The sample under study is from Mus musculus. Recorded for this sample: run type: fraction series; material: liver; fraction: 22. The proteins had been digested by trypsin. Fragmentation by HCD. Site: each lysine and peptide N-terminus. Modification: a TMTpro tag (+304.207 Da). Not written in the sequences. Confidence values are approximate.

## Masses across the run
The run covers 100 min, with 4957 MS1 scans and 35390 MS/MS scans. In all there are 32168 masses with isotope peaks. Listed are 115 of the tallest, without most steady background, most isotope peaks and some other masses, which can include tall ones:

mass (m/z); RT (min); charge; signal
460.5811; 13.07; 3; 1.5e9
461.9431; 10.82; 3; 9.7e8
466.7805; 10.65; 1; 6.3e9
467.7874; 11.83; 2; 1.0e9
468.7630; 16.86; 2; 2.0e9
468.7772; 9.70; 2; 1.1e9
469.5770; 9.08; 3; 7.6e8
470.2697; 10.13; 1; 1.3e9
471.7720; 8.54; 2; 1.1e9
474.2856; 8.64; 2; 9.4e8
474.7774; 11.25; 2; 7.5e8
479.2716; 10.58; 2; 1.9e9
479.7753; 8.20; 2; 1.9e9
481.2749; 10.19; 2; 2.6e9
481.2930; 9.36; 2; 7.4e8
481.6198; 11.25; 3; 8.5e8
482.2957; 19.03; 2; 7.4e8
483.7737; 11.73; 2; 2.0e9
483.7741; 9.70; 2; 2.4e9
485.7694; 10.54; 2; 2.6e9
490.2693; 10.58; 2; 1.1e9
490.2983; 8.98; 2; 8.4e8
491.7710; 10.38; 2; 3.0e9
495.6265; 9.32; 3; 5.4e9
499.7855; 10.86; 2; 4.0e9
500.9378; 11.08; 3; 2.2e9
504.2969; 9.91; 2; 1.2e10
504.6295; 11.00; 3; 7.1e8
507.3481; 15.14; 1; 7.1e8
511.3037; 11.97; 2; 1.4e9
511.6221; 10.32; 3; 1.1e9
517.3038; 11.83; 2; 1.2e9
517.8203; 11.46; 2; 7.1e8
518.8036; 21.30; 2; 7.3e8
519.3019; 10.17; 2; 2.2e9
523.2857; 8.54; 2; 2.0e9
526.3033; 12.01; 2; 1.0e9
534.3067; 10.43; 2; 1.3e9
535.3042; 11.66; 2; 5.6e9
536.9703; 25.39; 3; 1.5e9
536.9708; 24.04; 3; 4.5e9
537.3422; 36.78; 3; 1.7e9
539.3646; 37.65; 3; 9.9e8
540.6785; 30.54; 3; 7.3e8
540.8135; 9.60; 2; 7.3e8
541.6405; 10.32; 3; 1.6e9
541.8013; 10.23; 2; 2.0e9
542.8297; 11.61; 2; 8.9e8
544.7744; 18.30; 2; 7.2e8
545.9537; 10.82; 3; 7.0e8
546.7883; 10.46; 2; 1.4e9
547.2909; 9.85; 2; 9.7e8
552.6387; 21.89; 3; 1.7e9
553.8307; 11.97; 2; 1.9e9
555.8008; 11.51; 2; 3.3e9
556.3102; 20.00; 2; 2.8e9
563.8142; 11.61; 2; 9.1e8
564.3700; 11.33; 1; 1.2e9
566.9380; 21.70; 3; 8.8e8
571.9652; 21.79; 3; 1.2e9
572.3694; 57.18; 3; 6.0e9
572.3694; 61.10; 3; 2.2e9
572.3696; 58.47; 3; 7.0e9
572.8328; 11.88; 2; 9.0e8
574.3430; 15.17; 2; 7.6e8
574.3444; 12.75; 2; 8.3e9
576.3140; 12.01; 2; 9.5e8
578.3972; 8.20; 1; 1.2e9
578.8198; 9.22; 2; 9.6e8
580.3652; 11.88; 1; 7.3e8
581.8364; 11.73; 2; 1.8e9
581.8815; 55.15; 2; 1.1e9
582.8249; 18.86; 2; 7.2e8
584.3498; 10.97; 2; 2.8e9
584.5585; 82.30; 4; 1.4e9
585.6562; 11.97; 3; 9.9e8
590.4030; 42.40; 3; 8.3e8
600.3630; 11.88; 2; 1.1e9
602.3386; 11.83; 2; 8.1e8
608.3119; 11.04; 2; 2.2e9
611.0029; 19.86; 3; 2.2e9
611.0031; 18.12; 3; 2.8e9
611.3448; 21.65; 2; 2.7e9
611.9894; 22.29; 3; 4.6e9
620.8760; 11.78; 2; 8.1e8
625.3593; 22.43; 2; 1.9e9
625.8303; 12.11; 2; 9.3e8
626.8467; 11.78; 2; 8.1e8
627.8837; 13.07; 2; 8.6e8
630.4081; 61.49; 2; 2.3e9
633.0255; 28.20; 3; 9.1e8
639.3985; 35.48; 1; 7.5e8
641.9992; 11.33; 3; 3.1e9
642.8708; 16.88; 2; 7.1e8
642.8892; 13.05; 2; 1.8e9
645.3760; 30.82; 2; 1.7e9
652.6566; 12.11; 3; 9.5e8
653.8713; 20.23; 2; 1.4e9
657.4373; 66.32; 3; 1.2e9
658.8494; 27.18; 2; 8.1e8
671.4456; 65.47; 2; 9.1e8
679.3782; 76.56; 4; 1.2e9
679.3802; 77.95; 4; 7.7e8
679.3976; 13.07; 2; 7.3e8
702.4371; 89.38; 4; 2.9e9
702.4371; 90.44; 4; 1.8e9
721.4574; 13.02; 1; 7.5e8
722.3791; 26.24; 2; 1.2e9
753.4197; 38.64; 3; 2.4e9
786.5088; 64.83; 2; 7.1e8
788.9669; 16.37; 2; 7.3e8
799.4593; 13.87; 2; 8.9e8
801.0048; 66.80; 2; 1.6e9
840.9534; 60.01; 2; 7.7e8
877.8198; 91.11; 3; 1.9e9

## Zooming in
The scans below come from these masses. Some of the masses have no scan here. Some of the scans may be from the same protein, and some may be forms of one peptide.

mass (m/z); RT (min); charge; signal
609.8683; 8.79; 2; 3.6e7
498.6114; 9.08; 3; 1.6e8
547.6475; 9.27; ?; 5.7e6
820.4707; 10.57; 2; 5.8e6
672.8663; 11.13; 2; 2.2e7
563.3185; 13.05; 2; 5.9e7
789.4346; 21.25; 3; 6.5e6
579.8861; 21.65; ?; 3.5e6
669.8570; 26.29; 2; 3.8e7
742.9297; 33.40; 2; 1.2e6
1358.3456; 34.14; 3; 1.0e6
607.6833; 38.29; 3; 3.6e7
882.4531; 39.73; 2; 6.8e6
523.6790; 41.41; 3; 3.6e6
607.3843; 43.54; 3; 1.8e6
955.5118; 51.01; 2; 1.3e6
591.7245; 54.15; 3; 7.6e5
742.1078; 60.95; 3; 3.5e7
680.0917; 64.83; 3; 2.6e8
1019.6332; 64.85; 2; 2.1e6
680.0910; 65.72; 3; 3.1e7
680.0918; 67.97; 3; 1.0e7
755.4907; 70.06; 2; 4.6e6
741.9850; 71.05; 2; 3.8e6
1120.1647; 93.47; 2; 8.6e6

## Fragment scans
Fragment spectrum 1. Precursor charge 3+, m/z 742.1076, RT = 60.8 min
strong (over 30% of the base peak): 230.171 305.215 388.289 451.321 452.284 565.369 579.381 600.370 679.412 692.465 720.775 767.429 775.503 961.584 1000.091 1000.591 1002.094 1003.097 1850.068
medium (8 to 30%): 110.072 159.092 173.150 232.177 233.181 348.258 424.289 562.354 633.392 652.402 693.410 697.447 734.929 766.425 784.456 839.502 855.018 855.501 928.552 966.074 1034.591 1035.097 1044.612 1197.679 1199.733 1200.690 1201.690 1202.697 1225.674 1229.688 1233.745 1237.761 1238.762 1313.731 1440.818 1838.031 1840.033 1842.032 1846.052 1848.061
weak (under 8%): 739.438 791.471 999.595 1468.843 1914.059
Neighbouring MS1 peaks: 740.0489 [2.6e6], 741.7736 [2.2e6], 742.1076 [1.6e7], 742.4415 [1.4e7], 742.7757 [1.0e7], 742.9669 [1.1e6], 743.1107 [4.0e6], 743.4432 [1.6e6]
Putative peptide: FLSDKWM[+15.9949]LQK
Estimated probability: 0.99
Runners-up: nothing close
What each peak is: b4 767.43, b1 452.28, y1 451.32, intact tag 305.22, precursor-CH4SO(3+) 720.78, y4-CH4SO 775.50, y3 692.47, y2 579.38, b2 565.37, b5(2+) 600.37, y5-CH4SO 961.58, a1 424.29, b6(2+) 693.41, y2-NH3 562.35, b3 652.40, y4 839.50, b5 1199.73, Imm-W 159.09, int(KWM[+15.9949]) 766.43, b7-CH4SO 1468.84, a4 739.44

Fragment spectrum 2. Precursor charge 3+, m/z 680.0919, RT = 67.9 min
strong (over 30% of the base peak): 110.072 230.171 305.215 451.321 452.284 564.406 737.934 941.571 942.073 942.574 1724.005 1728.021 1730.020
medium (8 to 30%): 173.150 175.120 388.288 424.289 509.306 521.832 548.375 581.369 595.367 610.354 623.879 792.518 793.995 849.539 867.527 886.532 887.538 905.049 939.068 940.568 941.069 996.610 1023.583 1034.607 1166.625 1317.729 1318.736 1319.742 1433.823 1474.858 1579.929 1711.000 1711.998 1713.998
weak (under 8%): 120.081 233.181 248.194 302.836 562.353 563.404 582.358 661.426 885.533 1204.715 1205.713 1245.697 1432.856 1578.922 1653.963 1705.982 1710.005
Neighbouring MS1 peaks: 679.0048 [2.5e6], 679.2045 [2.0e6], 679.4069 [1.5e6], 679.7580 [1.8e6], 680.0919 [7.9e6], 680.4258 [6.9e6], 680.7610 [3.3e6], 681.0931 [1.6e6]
Putative peptide: FGTKFGLDLK
Estimated probability: 0.99
Runners-up: nothing close
What each peak is: y2 564.41, y1 451.32, intact tag 305.22, b1 452.28, b8(2+) 737.93, y6 996.61, y5 849.54, a1 424.29, y9(2+) 794.00, b4(2+) 521.83, b2 509.31, b5(2+) 595.37, y4 792.52, b3 610.35, b8 1474.86, b6(2+) 623.88, Imm-F 120.08, y3-H2O 661.43, a3 582.36

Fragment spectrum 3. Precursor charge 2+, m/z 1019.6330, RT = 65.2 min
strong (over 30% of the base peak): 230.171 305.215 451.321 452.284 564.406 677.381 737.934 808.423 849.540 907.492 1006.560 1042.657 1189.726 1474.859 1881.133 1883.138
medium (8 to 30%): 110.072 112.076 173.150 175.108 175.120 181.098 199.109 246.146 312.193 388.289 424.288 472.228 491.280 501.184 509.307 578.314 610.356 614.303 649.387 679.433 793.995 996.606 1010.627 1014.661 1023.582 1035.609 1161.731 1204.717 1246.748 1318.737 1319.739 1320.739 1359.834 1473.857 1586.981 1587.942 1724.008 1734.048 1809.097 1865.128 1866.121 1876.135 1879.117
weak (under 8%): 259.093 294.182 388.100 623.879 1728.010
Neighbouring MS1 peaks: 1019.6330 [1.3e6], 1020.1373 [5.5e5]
The same neutral mass as scan 2, in a different charge state, but 3 min earlier. The peaks in common include that scan's b6(2+), b8, b8(2+), y1, y2, y5, y6 and y9(2+).
Putative peptide: FGTKFGLDLK
Estimated probability: 0.99
Runners-up: nothing close
What each peak is: y2 564.41, y1 451.32, b8 1474.86, intact tag 305.22, b1 452.28, y5 849.54, b4 1042.66, b8(2+) 737.93, b5 1189.73, y6 996.61, y3 679.43, a1 424.29, y9 1586.98, a5 1161.73, a4 1014.66, b7 1359.83, b9 1587.94, b3 610.36, y9(2+) 794.00, b2 509.31, precursor-H2O(2+) 1010.63, b6 1246.75, b6(2+) 623.88

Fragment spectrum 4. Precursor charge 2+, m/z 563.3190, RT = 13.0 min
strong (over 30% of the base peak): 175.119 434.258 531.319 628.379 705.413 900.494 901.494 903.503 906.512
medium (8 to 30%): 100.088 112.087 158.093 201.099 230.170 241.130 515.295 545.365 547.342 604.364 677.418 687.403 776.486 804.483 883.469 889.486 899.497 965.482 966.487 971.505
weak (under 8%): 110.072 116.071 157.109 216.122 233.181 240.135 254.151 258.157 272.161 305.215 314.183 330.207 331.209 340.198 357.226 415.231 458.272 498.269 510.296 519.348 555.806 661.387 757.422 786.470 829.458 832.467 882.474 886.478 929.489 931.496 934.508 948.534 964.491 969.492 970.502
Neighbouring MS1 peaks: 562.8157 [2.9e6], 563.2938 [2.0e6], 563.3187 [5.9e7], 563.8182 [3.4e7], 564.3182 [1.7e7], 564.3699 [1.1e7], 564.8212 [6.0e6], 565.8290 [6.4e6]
Putative peptide: ELGTVM[+15.9949]R
Estimated probability: 0.85
Runners-up: something unlisted [0.15]
What each peak is: precursor-CH4SO(2+) 531.32, y1 175.12, y6-CH4SO 628.38, b4 705.41, b1 434.26, a5 776.49, b3 604.36, y1-NH3 158.09, b4-H2O 687.40, b5 804.48, b2 547.34, Imm-R-NH3 112.09, y5-CH4SO 515.30, a4 677.42, y2-CH4SO 258.16, intact tag 305.22, y3-CH4SO 357.23, a2 519.35, b5-H2O 786.47, int(LGT) 272.16, y1-H2O 157.11, y4-CH4SO 458.27, int(LGT-H2O) 254.15

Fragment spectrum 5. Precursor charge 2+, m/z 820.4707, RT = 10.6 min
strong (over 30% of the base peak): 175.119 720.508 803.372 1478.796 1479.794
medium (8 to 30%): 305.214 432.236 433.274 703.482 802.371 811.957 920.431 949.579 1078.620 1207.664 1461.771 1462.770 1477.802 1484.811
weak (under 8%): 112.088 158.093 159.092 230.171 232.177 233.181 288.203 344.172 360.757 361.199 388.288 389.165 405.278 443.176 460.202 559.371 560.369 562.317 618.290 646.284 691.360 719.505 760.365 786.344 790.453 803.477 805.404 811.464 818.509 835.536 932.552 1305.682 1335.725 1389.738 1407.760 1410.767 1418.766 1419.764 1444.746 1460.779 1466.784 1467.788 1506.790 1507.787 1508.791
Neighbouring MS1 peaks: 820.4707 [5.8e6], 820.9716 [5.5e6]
Putative peptide: QEENDKLR
Estimated probability: 0.99
Runners-up: nothing close
What each peak is: y3 720.51, y1 175.12, b5 920.43, precursor-NH3(2+) 811.96, y5 949.58, b1 433.27, y6 1078.62, y3-NH3 703.48, y7 1207.66, intact tag 305.21, b2 562.32, b3 691.36, y5-NH3 932.55, y1-NH3 158.09, Imm-R-NH3 112.09, y4 835.54, y4-NH3 818.51, a1 405.28, precursor-H2O(2+) 811.46, y2 288.20, b4 805.40

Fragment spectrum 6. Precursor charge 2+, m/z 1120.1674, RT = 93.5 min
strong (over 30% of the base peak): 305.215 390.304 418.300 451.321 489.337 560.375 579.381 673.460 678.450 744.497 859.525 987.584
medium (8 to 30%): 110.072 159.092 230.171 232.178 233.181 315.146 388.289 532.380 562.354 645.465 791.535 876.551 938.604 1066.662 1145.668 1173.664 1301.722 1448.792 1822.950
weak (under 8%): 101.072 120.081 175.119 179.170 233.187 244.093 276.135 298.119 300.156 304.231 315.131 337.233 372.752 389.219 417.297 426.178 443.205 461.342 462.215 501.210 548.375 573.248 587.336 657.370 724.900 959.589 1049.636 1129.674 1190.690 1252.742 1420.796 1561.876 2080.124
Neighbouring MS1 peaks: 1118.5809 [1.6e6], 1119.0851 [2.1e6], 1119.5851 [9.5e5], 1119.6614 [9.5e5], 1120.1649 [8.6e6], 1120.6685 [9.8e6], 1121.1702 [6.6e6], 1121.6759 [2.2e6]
Putative peptide: LAALADQWQFLVQK
Estimated probability: 0.99
Runners-up: nothing close
What each peak is: b3 560.38, b1 418.30, b2 489.34, y1 451.32, b6 859.53, b4 673.46, y2 579.38, b7 987.58, y3 678.45, intact tag 305.22, a1 390.30, b5 744.50, y4 791.54, y5 938.60, y2-NH3 562.35, Imm-W 159.09, b9 1301.72, b8 1173.66, int(QW) 315.15, b10 1448.79, a3 532.38, y6 1066.66, a8 1145.67, a4 645.47, int(ADQ) 315.13, int(DQ) 244.09, a7 959.59, y7 1252.74, Imm-F 120.08, Imm-Q 101.07, a2 461.34, y6-NH3 1049.64, int(QFL) 389.22, b11 1561.88, int(WQF) 462.22, int(QWQ) 443.21, int(QF) 276.14, int(ADQW) 501.21, int(LAD) 300.16, a10 1420.80

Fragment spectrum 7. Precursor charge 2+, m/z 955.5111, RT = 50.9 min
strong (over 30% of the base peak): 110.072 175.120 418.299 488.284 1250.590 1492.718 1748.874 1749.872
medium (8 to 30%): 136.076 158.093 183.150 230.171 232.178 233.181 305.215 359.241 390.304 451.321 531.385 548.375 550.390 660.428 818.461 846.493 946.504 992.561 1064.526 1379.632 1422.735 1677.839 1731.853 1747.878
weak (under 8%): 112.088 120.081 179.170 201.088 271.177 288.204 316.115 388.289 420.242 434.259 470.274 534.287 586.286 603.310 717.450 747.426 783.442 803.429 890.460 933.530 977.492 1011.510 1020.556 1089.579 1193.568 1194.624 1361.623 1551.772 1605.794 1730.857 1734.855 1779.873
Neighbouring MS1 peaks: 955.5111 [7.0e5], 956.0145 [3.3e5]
Putative peptide: LLEGESSSSLDEAIR
Estimated probability: 0.99
Runners-up: nothing close
What each peak is: y4 488.28, b1 418.30, y1 175.12, y12 1250.59, y14 1492.72, y3 359.24, y10 1064.53, a1 390.30, intact tag 305.22, b2 531.39, b3 660.43, y13 1379.63, b5 846.49, b11 1422.74, precursor-H2O(2+) 946.50, a7 992.56, y1-NH3 158.09, y9 977.49, b6 933.53, y2 288.20, b4 717.45, y2-NH3 271.18, y5 603.31, y4-H2O 470.27, y8 890.46, y13-H2O 1361.62, y11 1193.57, b9 1194.62, int(EGE) 316.12, b12 1551.77, b7 1020.56, y7 803.43, int(EA) 201.09, b8-H2O 1089.58, Imm-R-NH3 112.09, y5-NH3 586.29

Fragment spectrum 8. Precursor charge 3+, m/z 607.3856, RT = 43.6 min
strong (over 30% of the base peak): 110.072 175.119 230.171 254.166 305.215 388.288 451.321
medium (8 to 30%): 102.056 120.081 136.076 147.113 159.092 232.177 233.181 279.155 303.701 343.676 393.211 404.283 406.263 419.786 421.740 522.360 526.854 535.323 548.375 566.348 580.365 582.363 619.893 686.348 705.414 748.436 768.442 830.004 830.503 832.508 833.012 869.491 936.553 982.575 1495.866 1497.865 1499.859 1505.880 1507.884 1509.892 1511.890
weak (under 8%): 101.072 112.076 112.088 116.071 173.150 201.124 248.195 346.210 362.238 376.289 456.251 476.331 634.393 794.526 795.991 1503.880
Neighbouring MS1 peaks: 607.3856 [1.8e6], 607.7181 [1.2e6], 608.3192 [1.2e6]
Putative peptide: TKITWMK
Estimated probability: 0.99
Runners-up: nothing close
What each peak is: y1 451.32, intact tag 305.22, Imm-W 159.09, y2 582.36, y4 869.49, y3 768.44, b2(2+) 419.79, b1 406.26, b4(2+) 526.85, y5 982.58, b5(2+) 619.89, b3(2+) 476.33

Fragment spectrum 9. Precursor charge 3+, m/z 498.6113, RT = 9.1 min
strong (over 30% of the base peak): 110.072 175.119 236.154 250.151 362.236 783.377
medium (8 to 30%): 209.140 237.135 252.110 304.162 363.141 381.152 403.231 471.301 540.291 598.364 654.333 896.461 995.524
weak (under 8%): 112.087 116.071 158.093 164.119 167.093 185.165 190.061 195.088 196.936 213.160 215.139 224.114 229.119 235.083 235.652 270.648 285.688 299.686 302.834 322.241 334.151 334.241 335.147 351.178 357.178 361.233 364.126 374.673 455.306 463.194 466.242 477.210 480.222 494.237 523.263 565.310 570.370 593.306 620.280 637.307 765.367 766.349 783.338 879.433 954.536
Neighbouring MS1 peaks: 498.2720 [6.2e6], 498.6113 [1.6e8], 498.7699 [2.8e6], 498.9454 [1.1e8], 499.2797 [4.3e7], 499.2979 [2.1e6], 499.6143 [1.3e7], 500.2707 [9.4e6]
Putative peptide: GHVLENHVER
Estimated probability: 0.99
Runners-up: nothing close
What each peak is: Imm-H 110.07, b1 362.24, y1 175.12, y6 783.38, b2(2+) 250.15, a2 471.30, y7 896.46, y5 654.33, y3 403.23, y4 540.29, int(NH) 252.11, y2 304.16, int(ENH) 381.15, int(HV) 237.14, y8 995.52, int(HV-CO) 209.14, int(ENH-H2O) 363.14, b3 598.36, y5-NH3 637.31, y6-NH3 766.35, y4-NH3 523.26, int(VL-CO) 185.17, int(NHV) 351.18, b3(2+) 299.69, y4(2+) 270.65, a3 570.37, y7-NH3 879.43, int(LENH) 494.24, Imm-R-NH3 112.09, a1 334.24, int(NH-CO) 224.11, y6-H2O 765.37, int(ENHV) 480.22, int(VE) 229.12, int(VL) 213.16, y1-NH3 158.09, b6 954.54, int(LEN) 357.18

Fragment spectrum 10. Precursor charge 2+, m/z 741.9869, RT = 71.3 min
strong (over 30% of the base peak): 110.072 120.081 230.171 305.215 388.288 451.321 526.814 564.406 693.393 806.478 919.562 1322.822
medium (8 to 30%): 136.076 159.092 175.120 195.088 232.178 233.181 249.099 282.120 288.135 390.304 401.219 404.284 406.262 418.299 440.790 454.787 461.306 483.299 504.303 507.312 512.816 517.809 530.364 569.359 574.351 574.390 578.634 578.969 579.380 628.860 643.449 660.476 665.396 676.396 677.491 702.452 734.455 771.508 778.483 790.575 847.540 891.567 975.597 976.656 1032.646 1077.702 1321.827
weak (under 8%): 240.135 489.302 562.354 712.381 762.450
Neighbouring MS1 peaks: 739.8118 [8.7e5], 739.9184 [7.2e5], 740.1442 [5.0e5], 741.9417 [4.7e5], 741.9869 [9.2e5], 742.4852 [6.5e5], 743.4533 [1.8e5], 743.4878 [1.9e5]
Putative peptide: TTWLLLK
Estimated probability: 0.99
Runners-up: nothing close
What each peak is: y1 451.32, b4 806.48, intact tag 305.22, b5 919.56, b3 693.39, y2 564.41, y3 677.49, b2 507.31, b1 406.26, a3 665.40, y4 790.58, b6 1032.65, a4 778.48, Imm-W 159.09, y5 976.66, y6 1077.70, a5 891.57, int(TWL) 401.22, b2-H2O 489.30

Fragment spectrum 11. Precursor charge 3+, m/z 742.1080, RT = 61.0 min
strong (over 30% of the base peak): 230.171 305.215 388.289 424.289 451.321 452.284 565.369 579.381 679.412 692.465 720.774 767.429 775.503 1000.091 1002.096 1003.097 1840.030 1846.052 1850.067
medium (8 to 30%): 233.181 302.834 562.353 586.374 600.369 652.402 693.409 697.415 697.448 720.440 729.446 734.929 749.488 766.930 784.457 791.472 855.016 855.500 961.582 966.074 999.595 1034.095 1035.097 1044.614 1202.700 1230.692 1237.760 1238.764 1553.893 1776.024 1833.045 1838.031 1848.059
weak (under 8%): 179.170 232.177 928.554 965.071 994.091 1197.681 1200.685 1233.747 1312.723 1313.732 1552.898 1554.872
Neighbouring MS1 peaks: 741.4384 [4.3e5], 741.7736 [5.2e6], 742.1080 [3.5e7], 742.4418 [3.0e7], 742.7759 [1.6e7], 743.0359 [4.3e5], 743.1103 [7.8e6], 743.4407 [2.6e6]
Same precursor as scan 1 and at about the same time. The peaks in common include that scan's b2, b3, b4, b5(2+), b6(2+), y1, y2 and y3.
Putative peptide: FLSDKWM[+15.9949]LQK
Estimated probability: 0.99
Runners-up: nothing close
What each peak is: b4 767.43, b1 452.28, y1 451.32, intact tag 305.22, precursor-CH4SO(3+) 720.77, y3 692.47, y4-CH4SO 775.50, b2 565.37, y2 579.38, a1 424.29, b6(2+) 693.41, y6-CH4SO(2+) 697.45, y5-CH4SO 961.58, b5(2+) 600.37, b3 652.40, y2-NH3 562.35, y6(2+) 729.45, b7(2+) 766.93

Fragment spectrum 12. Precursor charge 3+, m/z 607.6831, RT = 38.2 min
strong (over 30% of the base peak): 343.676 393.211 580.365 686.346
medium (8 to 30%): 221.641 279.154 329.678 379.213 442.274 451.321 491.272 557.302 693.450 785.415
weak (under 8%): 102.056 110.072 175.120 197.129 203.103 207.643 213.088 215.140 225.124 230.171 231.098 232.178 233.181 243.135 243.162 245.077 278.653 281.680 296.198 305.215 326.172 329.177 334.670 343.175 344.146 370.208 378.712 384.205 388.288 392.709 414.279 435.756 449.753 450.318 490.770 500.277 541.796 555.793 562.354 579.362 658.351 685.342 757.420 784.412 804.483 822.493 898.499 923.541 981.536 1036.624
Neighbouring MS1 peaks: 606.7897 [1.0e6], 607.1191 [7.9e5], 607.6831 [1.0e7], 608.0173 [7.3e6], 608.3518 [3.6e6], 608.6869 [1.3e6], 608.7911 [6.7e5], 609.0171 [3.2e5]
Putative peptide: HDEVLTELEK
Estimated probability: 0.99
Runners-up: nothing close
What each peak is: b3(2+) 343.68, b4(2+) 393.21, b3 686.35, y2 580.37, y1 451.32, b2(2+) 279.15, b4 785.42, b6-H2O(2+) 491.27, y3 693.45, b2 557.30, b1 442.27, b1(2+) 221.64, int(TE) 231.10, y5 923.54, y2-H2O 562.35, y4 822.49, int(LT) 215.14, a4 757.42, int(LT-H2O) 197.13, b5 898.50, Imm-E 102.06, intact tag 305.22, b5(2+) 449.75, a3 658.35, int(TE-CO) 203.10, b4-H2O(2+) 384.21, a1 414.28, int(DE) 245.08, Imm-H 110.07, b6-H2O 981.54, b6(2+) 500.28, int(TE-H2O) 213.09, y4-H2O 804.48, y2-H2O(2+) 281.68, int(EL) 243.14, b7-H2O(2+) 555.79, b3-H2O(2+) 334.67, int(DEV) 344.15, y6 1036.62, int(EL-H2O) 225.12

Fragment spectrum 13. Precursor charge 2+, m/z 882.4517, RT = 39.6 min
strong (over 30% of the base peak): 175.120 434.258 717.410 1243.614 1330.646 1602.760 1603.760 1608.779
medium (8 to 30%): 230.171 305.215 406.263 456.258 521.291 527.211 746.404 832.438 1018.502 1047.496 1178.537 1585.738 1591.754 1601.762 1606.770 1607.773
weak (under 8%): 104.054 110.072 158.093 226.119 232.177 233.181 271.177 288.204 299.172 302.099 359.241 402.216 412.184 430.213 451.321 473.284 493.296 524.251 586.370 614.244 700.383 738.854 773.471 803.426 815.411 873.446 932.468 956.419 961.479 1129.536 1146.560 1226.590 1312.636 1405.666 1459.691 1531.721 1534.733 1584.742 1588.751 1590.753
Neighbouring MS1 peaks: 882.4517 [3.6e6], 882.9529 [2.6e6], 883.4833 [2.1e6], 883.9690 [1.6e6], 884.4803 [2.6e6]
Putative peptide: ESPQGEDMLNAIR
Estimated probability: 0.99
Runners-up: nothing close
What each peak is: y6 717.41, b1 434.26, y12 1330.65, y1 175.12, y11 1243.61, b2 521.29, b7 1047.50, y7 832.44, y9 1018.50, b4 746.40, int(PQGED) 527.21, intact tag 305.22, a1 406.26, y4-NH3 456.26, b8 1178.54, y4 473.28, a2 493.30, y5 586.37, y1-NH3 158.09, y3 359.24, y2-NH3 271.18, b6 932.47, precursor-H2O(2+) 873.45, int(PQGE) 412.18, int(LNA) 299.17, y12-H2O 1312.64, int(GED) 302.10, int(PQ) 226.12, Imm-M 104.05, y7-NH3 815.41, y10-NH3 1129.54, y2 288.20, y10 1146.56, b5 803.43, b10 1405.67, int(MLNA) 430.21, y8 961.48, y6-NH3 700.38, y11-NH3 1226.59

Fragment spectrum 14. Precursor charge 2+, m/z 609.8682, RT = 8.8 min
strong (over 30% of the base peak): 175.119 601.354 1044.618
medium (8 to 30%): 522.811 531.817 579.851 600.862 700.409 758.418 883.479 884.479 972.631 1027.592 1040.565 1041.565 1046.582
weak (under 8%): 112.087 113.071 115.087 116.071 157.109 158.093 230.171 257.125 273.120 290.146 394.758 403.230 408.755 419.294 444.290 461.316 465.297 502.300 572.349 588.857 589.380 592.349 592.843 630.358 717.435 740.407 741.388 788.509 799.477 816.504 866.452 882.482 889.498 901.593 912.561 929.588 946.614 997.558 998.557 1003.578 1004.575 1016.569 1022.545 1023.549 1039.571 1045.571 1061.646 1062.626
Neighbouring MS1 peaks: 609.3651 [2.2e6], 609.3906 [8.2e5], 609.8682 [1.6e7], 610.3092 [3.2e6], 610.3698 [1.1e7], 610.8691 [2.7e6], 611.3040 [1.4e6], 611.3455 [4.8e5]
Putative peptide: RQQVLDR
Estimated probability: 0.99
Runners-up: nothing close
What each peak is: y1 175.12, precursor-NH3(2+) 601.35, b6 1044.62, precursor-H2O(2+) 600.86, b6(2+) 522.81, b3-NH3 700.41, b6-NH3 1027.59, y6 758.42, b4-NH3 799.48, Imm-R-NH3 112.09, y1-NH3 158.09, b1 461.32, y2-NH3 273.12, a4 788.51, a5 901.59, b5-NH3 912.56, y2 290.15, b5 929.59, b2-NH3 572.35, y1-H2O 157.11, y5 630.36, y6-H2O 740.41, b4(2+) 408.76, b4 816.50, b3 717.44, y3 403.23, y6-NH3 741.39, y4 502.30, b2 589.38, b5(2+) 465.30, int(QQ) 257.13

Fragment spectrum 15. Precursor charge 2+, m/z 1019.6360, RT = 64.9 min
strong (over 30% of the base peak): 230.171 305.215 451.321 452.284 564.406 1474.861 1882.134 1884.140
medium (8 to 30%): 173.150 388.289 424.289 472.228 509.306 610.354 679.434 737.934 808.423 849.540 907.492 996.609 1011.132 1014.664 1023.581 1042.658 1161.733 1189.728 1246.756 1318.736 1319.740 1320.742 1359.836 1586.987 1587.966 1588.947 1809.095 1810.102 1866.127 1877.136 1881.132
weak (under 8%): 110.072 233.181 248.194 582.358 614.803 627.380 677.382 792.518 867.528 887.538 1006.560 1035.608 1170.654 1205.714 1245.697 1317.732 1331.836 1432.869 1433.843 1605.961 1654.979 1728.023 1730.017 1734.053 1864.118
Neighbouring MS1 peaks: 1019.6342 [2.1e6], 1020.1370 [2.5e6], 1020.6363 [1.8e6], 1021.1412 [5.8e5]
The same neutral mass as scan 2, in a different charge state, but 3 min earlier. Shared peaks include that scan's b3, b8, b8(2+), y1, y2, y4, y5 and y6.
Putative peptide: FGTKFGLDLK
Estimated probability: 0.99
Runners-up: nothing close
What each peak is: y2 564.41, y1 451.32, intact tag 305.22, b8 1474.86, b1 452.28, b4 1042.66, y5 849.54, a1 424.29, y3 679.43, b5 1189.73, y6 996.61, b8(2+) 737.93, b6 1246.76, a4 1014.66, b3 610.35, b7 1359.84, a5 1161.73, b2 509.31, y9 1586.99, a7 1331.84, a3 582.36, y4 792.52

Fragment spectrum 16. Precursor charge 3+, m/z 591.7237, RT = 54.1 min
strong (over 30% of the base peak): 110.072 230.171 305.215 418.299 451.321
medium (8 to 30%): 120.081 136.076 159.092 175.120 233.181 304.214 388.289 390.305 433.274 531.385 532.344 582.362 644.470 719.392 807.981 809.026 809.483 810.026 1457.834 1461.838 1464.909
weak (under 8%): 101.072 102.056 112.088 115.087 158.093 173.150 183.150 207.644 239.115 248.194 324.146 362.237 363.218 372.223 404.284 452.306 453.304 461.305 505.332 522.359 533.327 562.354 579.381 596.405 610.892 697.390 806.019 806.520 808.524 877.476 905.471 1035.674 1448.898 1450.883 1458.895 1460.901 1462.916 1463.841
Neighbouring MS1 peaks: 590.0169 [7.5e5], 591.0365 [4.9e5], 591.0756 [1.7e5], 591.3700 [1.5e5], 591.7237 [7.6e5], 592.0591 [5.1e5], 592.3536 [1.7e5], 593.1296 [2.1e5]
Putative peptide: LLLKDMK
Estimated probability: 0.99
Runners-up: nothing close
What each peak is: y1 451.32, intact tag 305.22, b1 418.30, b2 531.39, y2 582.36, a1 390.31, b3 644.47, y3 697.39, b5(2+) 596.41

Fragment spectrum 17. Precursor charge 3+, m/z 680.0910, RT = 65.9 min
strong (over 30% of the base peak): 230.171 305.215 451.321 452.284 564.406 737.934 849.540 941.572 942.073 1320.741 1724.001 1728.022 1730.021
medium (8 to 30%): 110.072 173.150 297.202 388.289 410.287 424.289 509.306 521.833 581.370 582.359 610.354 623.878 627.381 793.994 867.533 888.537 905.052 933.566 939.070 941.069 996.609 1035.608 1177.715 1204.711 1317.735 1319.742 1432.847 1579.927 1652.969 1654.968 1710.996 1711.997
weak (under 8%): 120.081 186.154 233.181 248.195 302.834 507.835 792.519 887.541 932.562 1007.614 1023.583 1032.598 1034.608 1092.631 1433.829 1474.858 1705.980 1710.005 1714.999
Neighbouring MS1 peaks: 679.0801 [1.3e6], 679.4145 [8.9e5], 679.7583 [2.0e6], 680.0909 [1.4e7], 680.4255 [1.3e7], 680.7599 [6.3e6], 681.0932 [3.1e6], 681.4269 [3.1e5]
Same neutral mass as scan 3, in a different charge state. Shared peaks include that scan's b6(2+), b8, b8(2+), y1, y2, y5, y6 and y9(2+).
Putative peptide: FGTKFGLDLK
Estimated probability: 0.99
Runners-up: nothing close
What each peak is: y2 564.41, y1 451.32, b8(2+) 737.93, intact tag 305.22, b1 452.28, y5 849.54, a1 424.29, y6 996.61, b3 610.35, b2 509.31, b4(2+) 521.83, a3 582.36, y9(2+) 793.99, b6(2+) 623.88, Imm-F 120.08, b8 1474.86, y4 792.52

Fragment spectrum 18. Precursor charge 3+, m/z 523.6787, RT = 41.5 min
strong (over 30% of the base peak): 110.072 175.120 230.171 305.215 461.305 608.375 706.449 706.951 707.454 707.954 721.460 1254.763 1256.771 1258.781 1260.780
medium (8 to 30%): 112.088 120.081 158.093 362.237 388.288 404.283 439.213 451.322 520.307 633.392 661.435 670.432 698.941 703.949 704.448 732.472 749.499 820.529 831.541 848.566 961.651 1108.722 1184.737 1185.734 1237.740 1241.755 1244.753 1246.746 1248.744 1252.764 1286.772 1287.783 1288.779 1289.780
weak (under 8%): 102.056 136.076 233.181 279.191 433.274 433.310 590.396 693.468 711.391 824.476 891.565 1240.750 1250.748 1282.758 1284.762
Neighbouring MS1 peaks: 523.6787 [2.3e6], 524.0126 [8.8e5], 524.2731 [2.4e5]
Putative peptide: GVFIVAAKR
Estimated probability: 0.99
Runners-up: nothing close
What each peak is: y1 175.12, b3 608.38, b4 721.46, b2 461.31, intact tag 305.22, y5 848.57, Imm-F 120.08, y7 1108.72, y4 749.50, y4-NH3 732.47, b1 362.24, y6 961.65, b5 820.53, y3-NH3 661.44, y1-NH3 158.09, Imm-R-NH3 112.09, y5-NH3 831.54, b6 891.57, y2-NH3 590.40, a2 433.31, a4 693.47

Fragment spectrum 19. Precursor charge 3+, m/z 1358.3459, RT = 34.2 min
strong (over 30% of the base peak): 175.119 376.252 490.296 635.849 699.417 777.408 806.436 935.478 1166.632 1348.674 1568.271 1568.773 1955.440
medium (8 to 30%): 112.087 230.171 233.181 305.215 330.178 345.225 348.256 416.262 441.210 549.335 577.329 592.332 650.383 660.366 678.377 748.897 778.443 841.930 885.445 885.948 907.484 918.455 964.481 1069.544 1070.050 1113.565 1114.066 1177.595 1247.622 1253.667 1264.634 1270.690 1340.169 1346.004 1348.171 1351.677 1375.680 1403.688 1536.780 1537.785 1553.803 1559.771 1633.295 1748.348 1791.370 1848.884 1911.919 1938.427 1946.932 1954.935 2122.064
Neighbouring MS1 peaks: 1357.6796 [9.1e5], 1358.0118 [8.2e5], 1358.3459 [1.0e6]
Putative peptide: TSSTQEPSQQPASSGASPLSASEGPESPGSSRPSVAGLR
Estimated probability: 0.90
Runners-up: nothing close
What each peak is: y33(2+) isotope 1568.77, y7 699.42, y16(2+) 777.41, y29(2+) isotope 1348.67, y1 175.12, y13(2+) 635.85, y12-NH3 1166.63, y33(2+) 1568.27, y29(2+) 1348.17, y12(2+) 592.33, y22(2+) isotope 1070.05, b16 1848.88, int(PSQQ) 441.21, y13 1270.69, y16 1553.80, intact tag 305.22, y13-NH3 1253.67, y33-NH3(2+) 1559.77, y16-NH3 isotope 1537.79, y16-NH3 1536.78, y22(2+) 1069.54, y15(2+) 748.90, y4 416.26, y18(2+) isotope 885.95, y3 345.23, y20(2+) 964.48, y17(2+) 841.93, y18(2+) 885.45, Imm-R-NH3 112.09, y30-NH3(2+) 1403.69

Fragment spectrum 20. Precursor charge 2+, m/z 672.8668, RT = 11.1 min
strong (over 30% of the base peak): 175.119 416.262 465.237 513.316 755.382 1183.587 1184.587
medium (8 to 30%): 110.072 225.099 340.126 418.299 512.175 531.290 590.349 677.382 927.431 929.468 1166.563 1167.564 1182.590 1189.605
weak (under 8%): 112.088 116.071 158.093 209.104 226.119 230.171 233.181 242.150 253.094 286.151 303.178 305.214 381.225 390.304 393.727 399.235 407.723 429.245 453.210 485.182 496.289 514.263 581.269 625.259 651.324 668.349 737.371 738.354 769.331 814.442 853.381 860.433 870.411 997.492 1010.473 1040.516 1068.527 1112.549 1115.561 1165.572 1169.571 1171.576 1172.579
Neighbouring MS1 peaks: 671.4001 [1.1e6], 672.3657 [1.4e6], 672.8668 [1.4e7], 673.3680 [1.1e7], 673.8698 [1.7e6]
Putative peptide: LGDSHDLQR
Estimated probability: 0.99
Runners-up: nothing close
What each peak is: y6 755.38, y3 416.26, y1 175.12, b6(2+) 465.24, Imm-H 110.07, b3 590.35, b6 929.47, y8 927.43, int(DSH) 340.13, b4 677.38, y4 531.29, b1 418.30, int(SH) 225.10, intact tag 305.21, y4-NH3 514.26, y2 303.18, a1 390.30, y2-NH3 286.15, y5 668.35, y6-NH3 738.35, y1-NH3 158.09, int(SHDL) 453.21, int(HD) 253.09, int(LQ) 242.15, Imm-R-NH3 112.09, y6-H2O 737.37, y3-NH3 399.24, y7-NH3 853.38, y5-NH3 651.32, y7 870.41, b5 814.44, b5(2+) 407.72

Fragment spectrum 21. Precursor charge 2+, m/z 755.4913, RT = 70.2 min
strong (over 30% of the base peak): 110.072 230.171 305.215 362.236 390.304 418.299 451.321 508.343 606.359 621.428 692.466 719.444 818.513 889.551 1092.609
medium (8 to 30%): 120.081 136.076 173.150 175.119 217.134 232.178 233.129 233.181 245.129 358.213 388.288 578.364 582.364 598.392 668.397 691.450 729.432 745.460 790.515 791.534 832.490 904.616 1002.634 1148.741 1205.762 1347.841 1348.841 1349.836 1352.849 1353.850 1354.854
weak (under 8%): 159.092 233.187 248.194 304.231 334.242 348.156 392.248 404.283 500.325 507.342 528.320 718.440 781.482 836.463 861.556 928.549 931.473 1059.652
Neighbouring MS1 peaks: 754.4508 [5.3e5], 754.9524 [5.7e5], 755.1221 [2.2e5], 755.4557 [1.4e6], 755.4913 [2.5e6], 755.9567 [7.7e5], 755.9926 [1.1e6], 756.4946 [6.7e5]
Putative peptide: GPFLVALGK
Estimated probability: 0.99
Runners-up: nothing close
What each peak is: intact tag 305.22, b4 719.44, b5 818.51, b6 889.55, y1 451.32, b3 606.36, y4 692.47, y2 508.34, b1 362.24, y3 621.43, a3 578.36, b7 1002.63, a4 691.45, y5 791.53, Imm-F 120.08, int(PFL) 358.21, int(PF) 245.13, y8 1148.74, y6 904.62, a5 790.52, int(PF-CO) 217.13, a1 334.24, b8 1059.65, a6 861.56, int(PFLVA) 528.32

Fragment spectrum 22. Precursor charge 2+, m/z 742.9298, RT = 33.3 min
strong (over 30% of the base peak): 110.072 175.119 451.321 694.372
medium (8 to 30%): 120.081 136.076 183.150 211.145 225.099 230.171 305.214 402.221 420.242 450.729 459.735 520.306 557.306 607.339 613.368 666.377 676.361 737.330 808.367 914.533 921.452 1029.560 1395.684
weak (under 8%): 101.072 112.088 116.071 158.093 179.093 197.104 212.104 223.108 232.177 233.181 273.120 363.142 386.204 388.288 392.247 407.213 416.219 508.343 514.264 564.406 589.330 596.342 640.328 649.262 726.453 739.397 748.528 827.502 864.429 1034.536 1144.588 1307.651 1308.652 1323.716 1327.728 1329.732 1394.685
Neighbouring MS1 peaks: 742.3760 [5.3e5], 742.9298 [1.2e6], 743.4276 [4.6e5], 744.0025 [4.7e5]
Putative peptide: DSDDALLK
Estimated probability: 0.90
Runners-up: nothing close
What each peak is: y1 451.32, intact tag 305.21, b4 737.33, b6 921.45, b5 808.37, b1 420.24, y2 564.41, a1 392.25, y4 748.53, b7 1034.54
Likely also present: SQSSHSYDDSTLPLIDR [z=3] - y1 175.12, b2 520.31, b3 607.34, y5 613.37, b4 694.37, y6 726.45, y7 827.50, y8 914.53, y9 1029.56, y10 1144.59, y11 1307.65, y12 1394.69

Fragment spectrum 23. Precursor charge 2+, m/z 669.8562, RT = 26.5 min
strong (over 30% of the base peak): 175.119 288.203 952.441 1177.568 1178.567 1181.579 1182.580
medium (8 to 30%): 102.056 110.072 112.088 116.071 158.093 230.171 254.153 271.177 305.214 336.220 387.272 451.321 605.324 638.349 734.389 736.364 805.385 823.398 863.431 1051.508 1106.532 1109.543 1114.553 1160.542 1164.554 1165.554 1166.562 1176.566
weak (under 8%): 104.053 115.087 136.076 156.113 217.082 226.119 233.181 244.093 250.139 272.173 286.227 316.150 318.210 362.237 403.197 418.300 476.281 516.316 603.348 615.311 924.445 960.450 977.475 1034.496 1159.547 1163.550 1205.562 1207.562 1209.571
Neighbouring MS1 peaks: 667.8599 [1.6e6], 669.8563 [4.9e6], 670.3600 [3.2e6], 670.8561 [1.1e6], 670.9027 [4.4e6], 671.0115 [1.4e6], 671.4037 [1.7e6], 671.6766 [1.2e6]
Putative peptide: GNEMSEVLR
Estimated probability: 0.99
Runners-up: nothing close
What each peak is: y1 175.12, y2 288.20, b6 952.44, y3 387.27, y6 734.39, b3 605.32, y1-NH3 158.09, y2-NH3 271.18, b4 736.36, b5 823.40, b5-H2O 805.39, Imm-E 102.06, b7 1051.51, y7 863.43, intact tag 305.21, Imm-R-NH3 112.09, Imm-M 104.05, a6 924.45, y5 603.35, y4 516.32, y8-NH3 960.45, b1 362.24, y8 977.48, int(SEV) 316.15, b2 476.28

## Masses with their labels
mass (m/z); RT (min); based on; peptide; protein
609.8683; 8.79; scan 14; RQQVLDR; Sptan1
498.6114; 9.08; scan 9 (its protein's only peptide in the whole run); GHVLENHVER; Itih1 (rests on one peptide)
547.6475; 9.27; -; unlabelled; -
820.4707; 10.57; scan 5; QEENDKLR; Sptan1
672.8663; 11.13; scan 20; LGDSHDLQR; Sptan1
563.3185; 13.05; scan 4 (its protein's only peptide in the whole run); ELGTVM[+15.9949]R; Calm1 (or a close relative) (rests on one peptide)
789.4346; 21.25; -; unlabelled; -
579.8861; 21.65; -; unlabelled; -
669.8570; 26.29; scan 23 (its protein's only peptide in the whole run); GNEMSEVLR; Atp6v1a (rests on one peptide)
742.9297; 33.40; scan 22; DSDDALLK; Psmd4 (or a close relative)
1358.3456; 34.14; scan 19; TSSTQEPSQQPASSGASPLSASEGPESPGSSRPSVAGLR; a variant or close relative of Pdlim5
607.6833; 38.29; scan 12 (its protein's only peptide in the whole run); HDEVLTELEK; Farp2 (rests on one peptide)
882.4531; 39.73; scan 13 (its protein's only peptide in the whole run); ESPQGEDMLNAIR; Mtss1 (rests on one peptide)
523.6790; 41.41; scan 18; GVFIVAAKR; Acaa2
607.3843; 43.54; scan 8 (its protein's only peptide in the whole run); TKITWMK; Add3 (rests on one peptide)
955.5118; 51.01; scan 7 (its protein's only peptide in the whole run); LLEGESSSSLDEAIR; Grtp1 (rests on one peptide)
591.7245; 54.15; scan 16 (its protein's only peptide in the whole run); LLLKDMK; Spcs3 (rests on one peptide)
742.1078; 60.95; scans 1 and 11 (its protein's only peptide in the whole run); FLSDKWM[+15.9949]LQK; Cbs (rests on one peptide)
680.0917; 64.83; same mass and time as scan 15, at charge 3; FGTKFGLDLK; Acaa2
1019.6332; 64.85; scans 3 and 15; FGTKFGLDLK; Acaa2
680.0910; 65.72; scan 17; FGTKFGLDLK; Acaa2
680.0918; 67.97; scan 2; FGTKFGLDLK; Acaa2
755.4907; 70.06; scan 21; GPFLVALGK; Pdlim5
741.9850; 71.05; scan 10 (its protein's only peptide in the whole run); TTWLLLK; Ablim2 (rests on one peptide)
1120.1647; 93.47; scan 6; LAALADQWQFLVQK; Sptan1

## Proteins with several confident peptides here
- Scans 2, 3, 15, 17 and 18: 2 peptides of 3-ketoacyl-CoA thiolase, mitochondrial (Acaa2, Q8BWT1). These scans cover residues 6-14 and 134-143 of its 397 residues.
- Scans 5, 6, 14 and 20: 4 peptides of Spectrin alpha chain, non-erythrocytic 1 (Sptan1, P16546). These scans cover residues 19-25, 1335-1343, 1633-1646 and 2200-2207 of its 2472 residues.
- Scans 19 and 21: 2 peptides of PDZ and LIM domain protein 5 (Pdlim5, Q8CI51) or of its close relatives.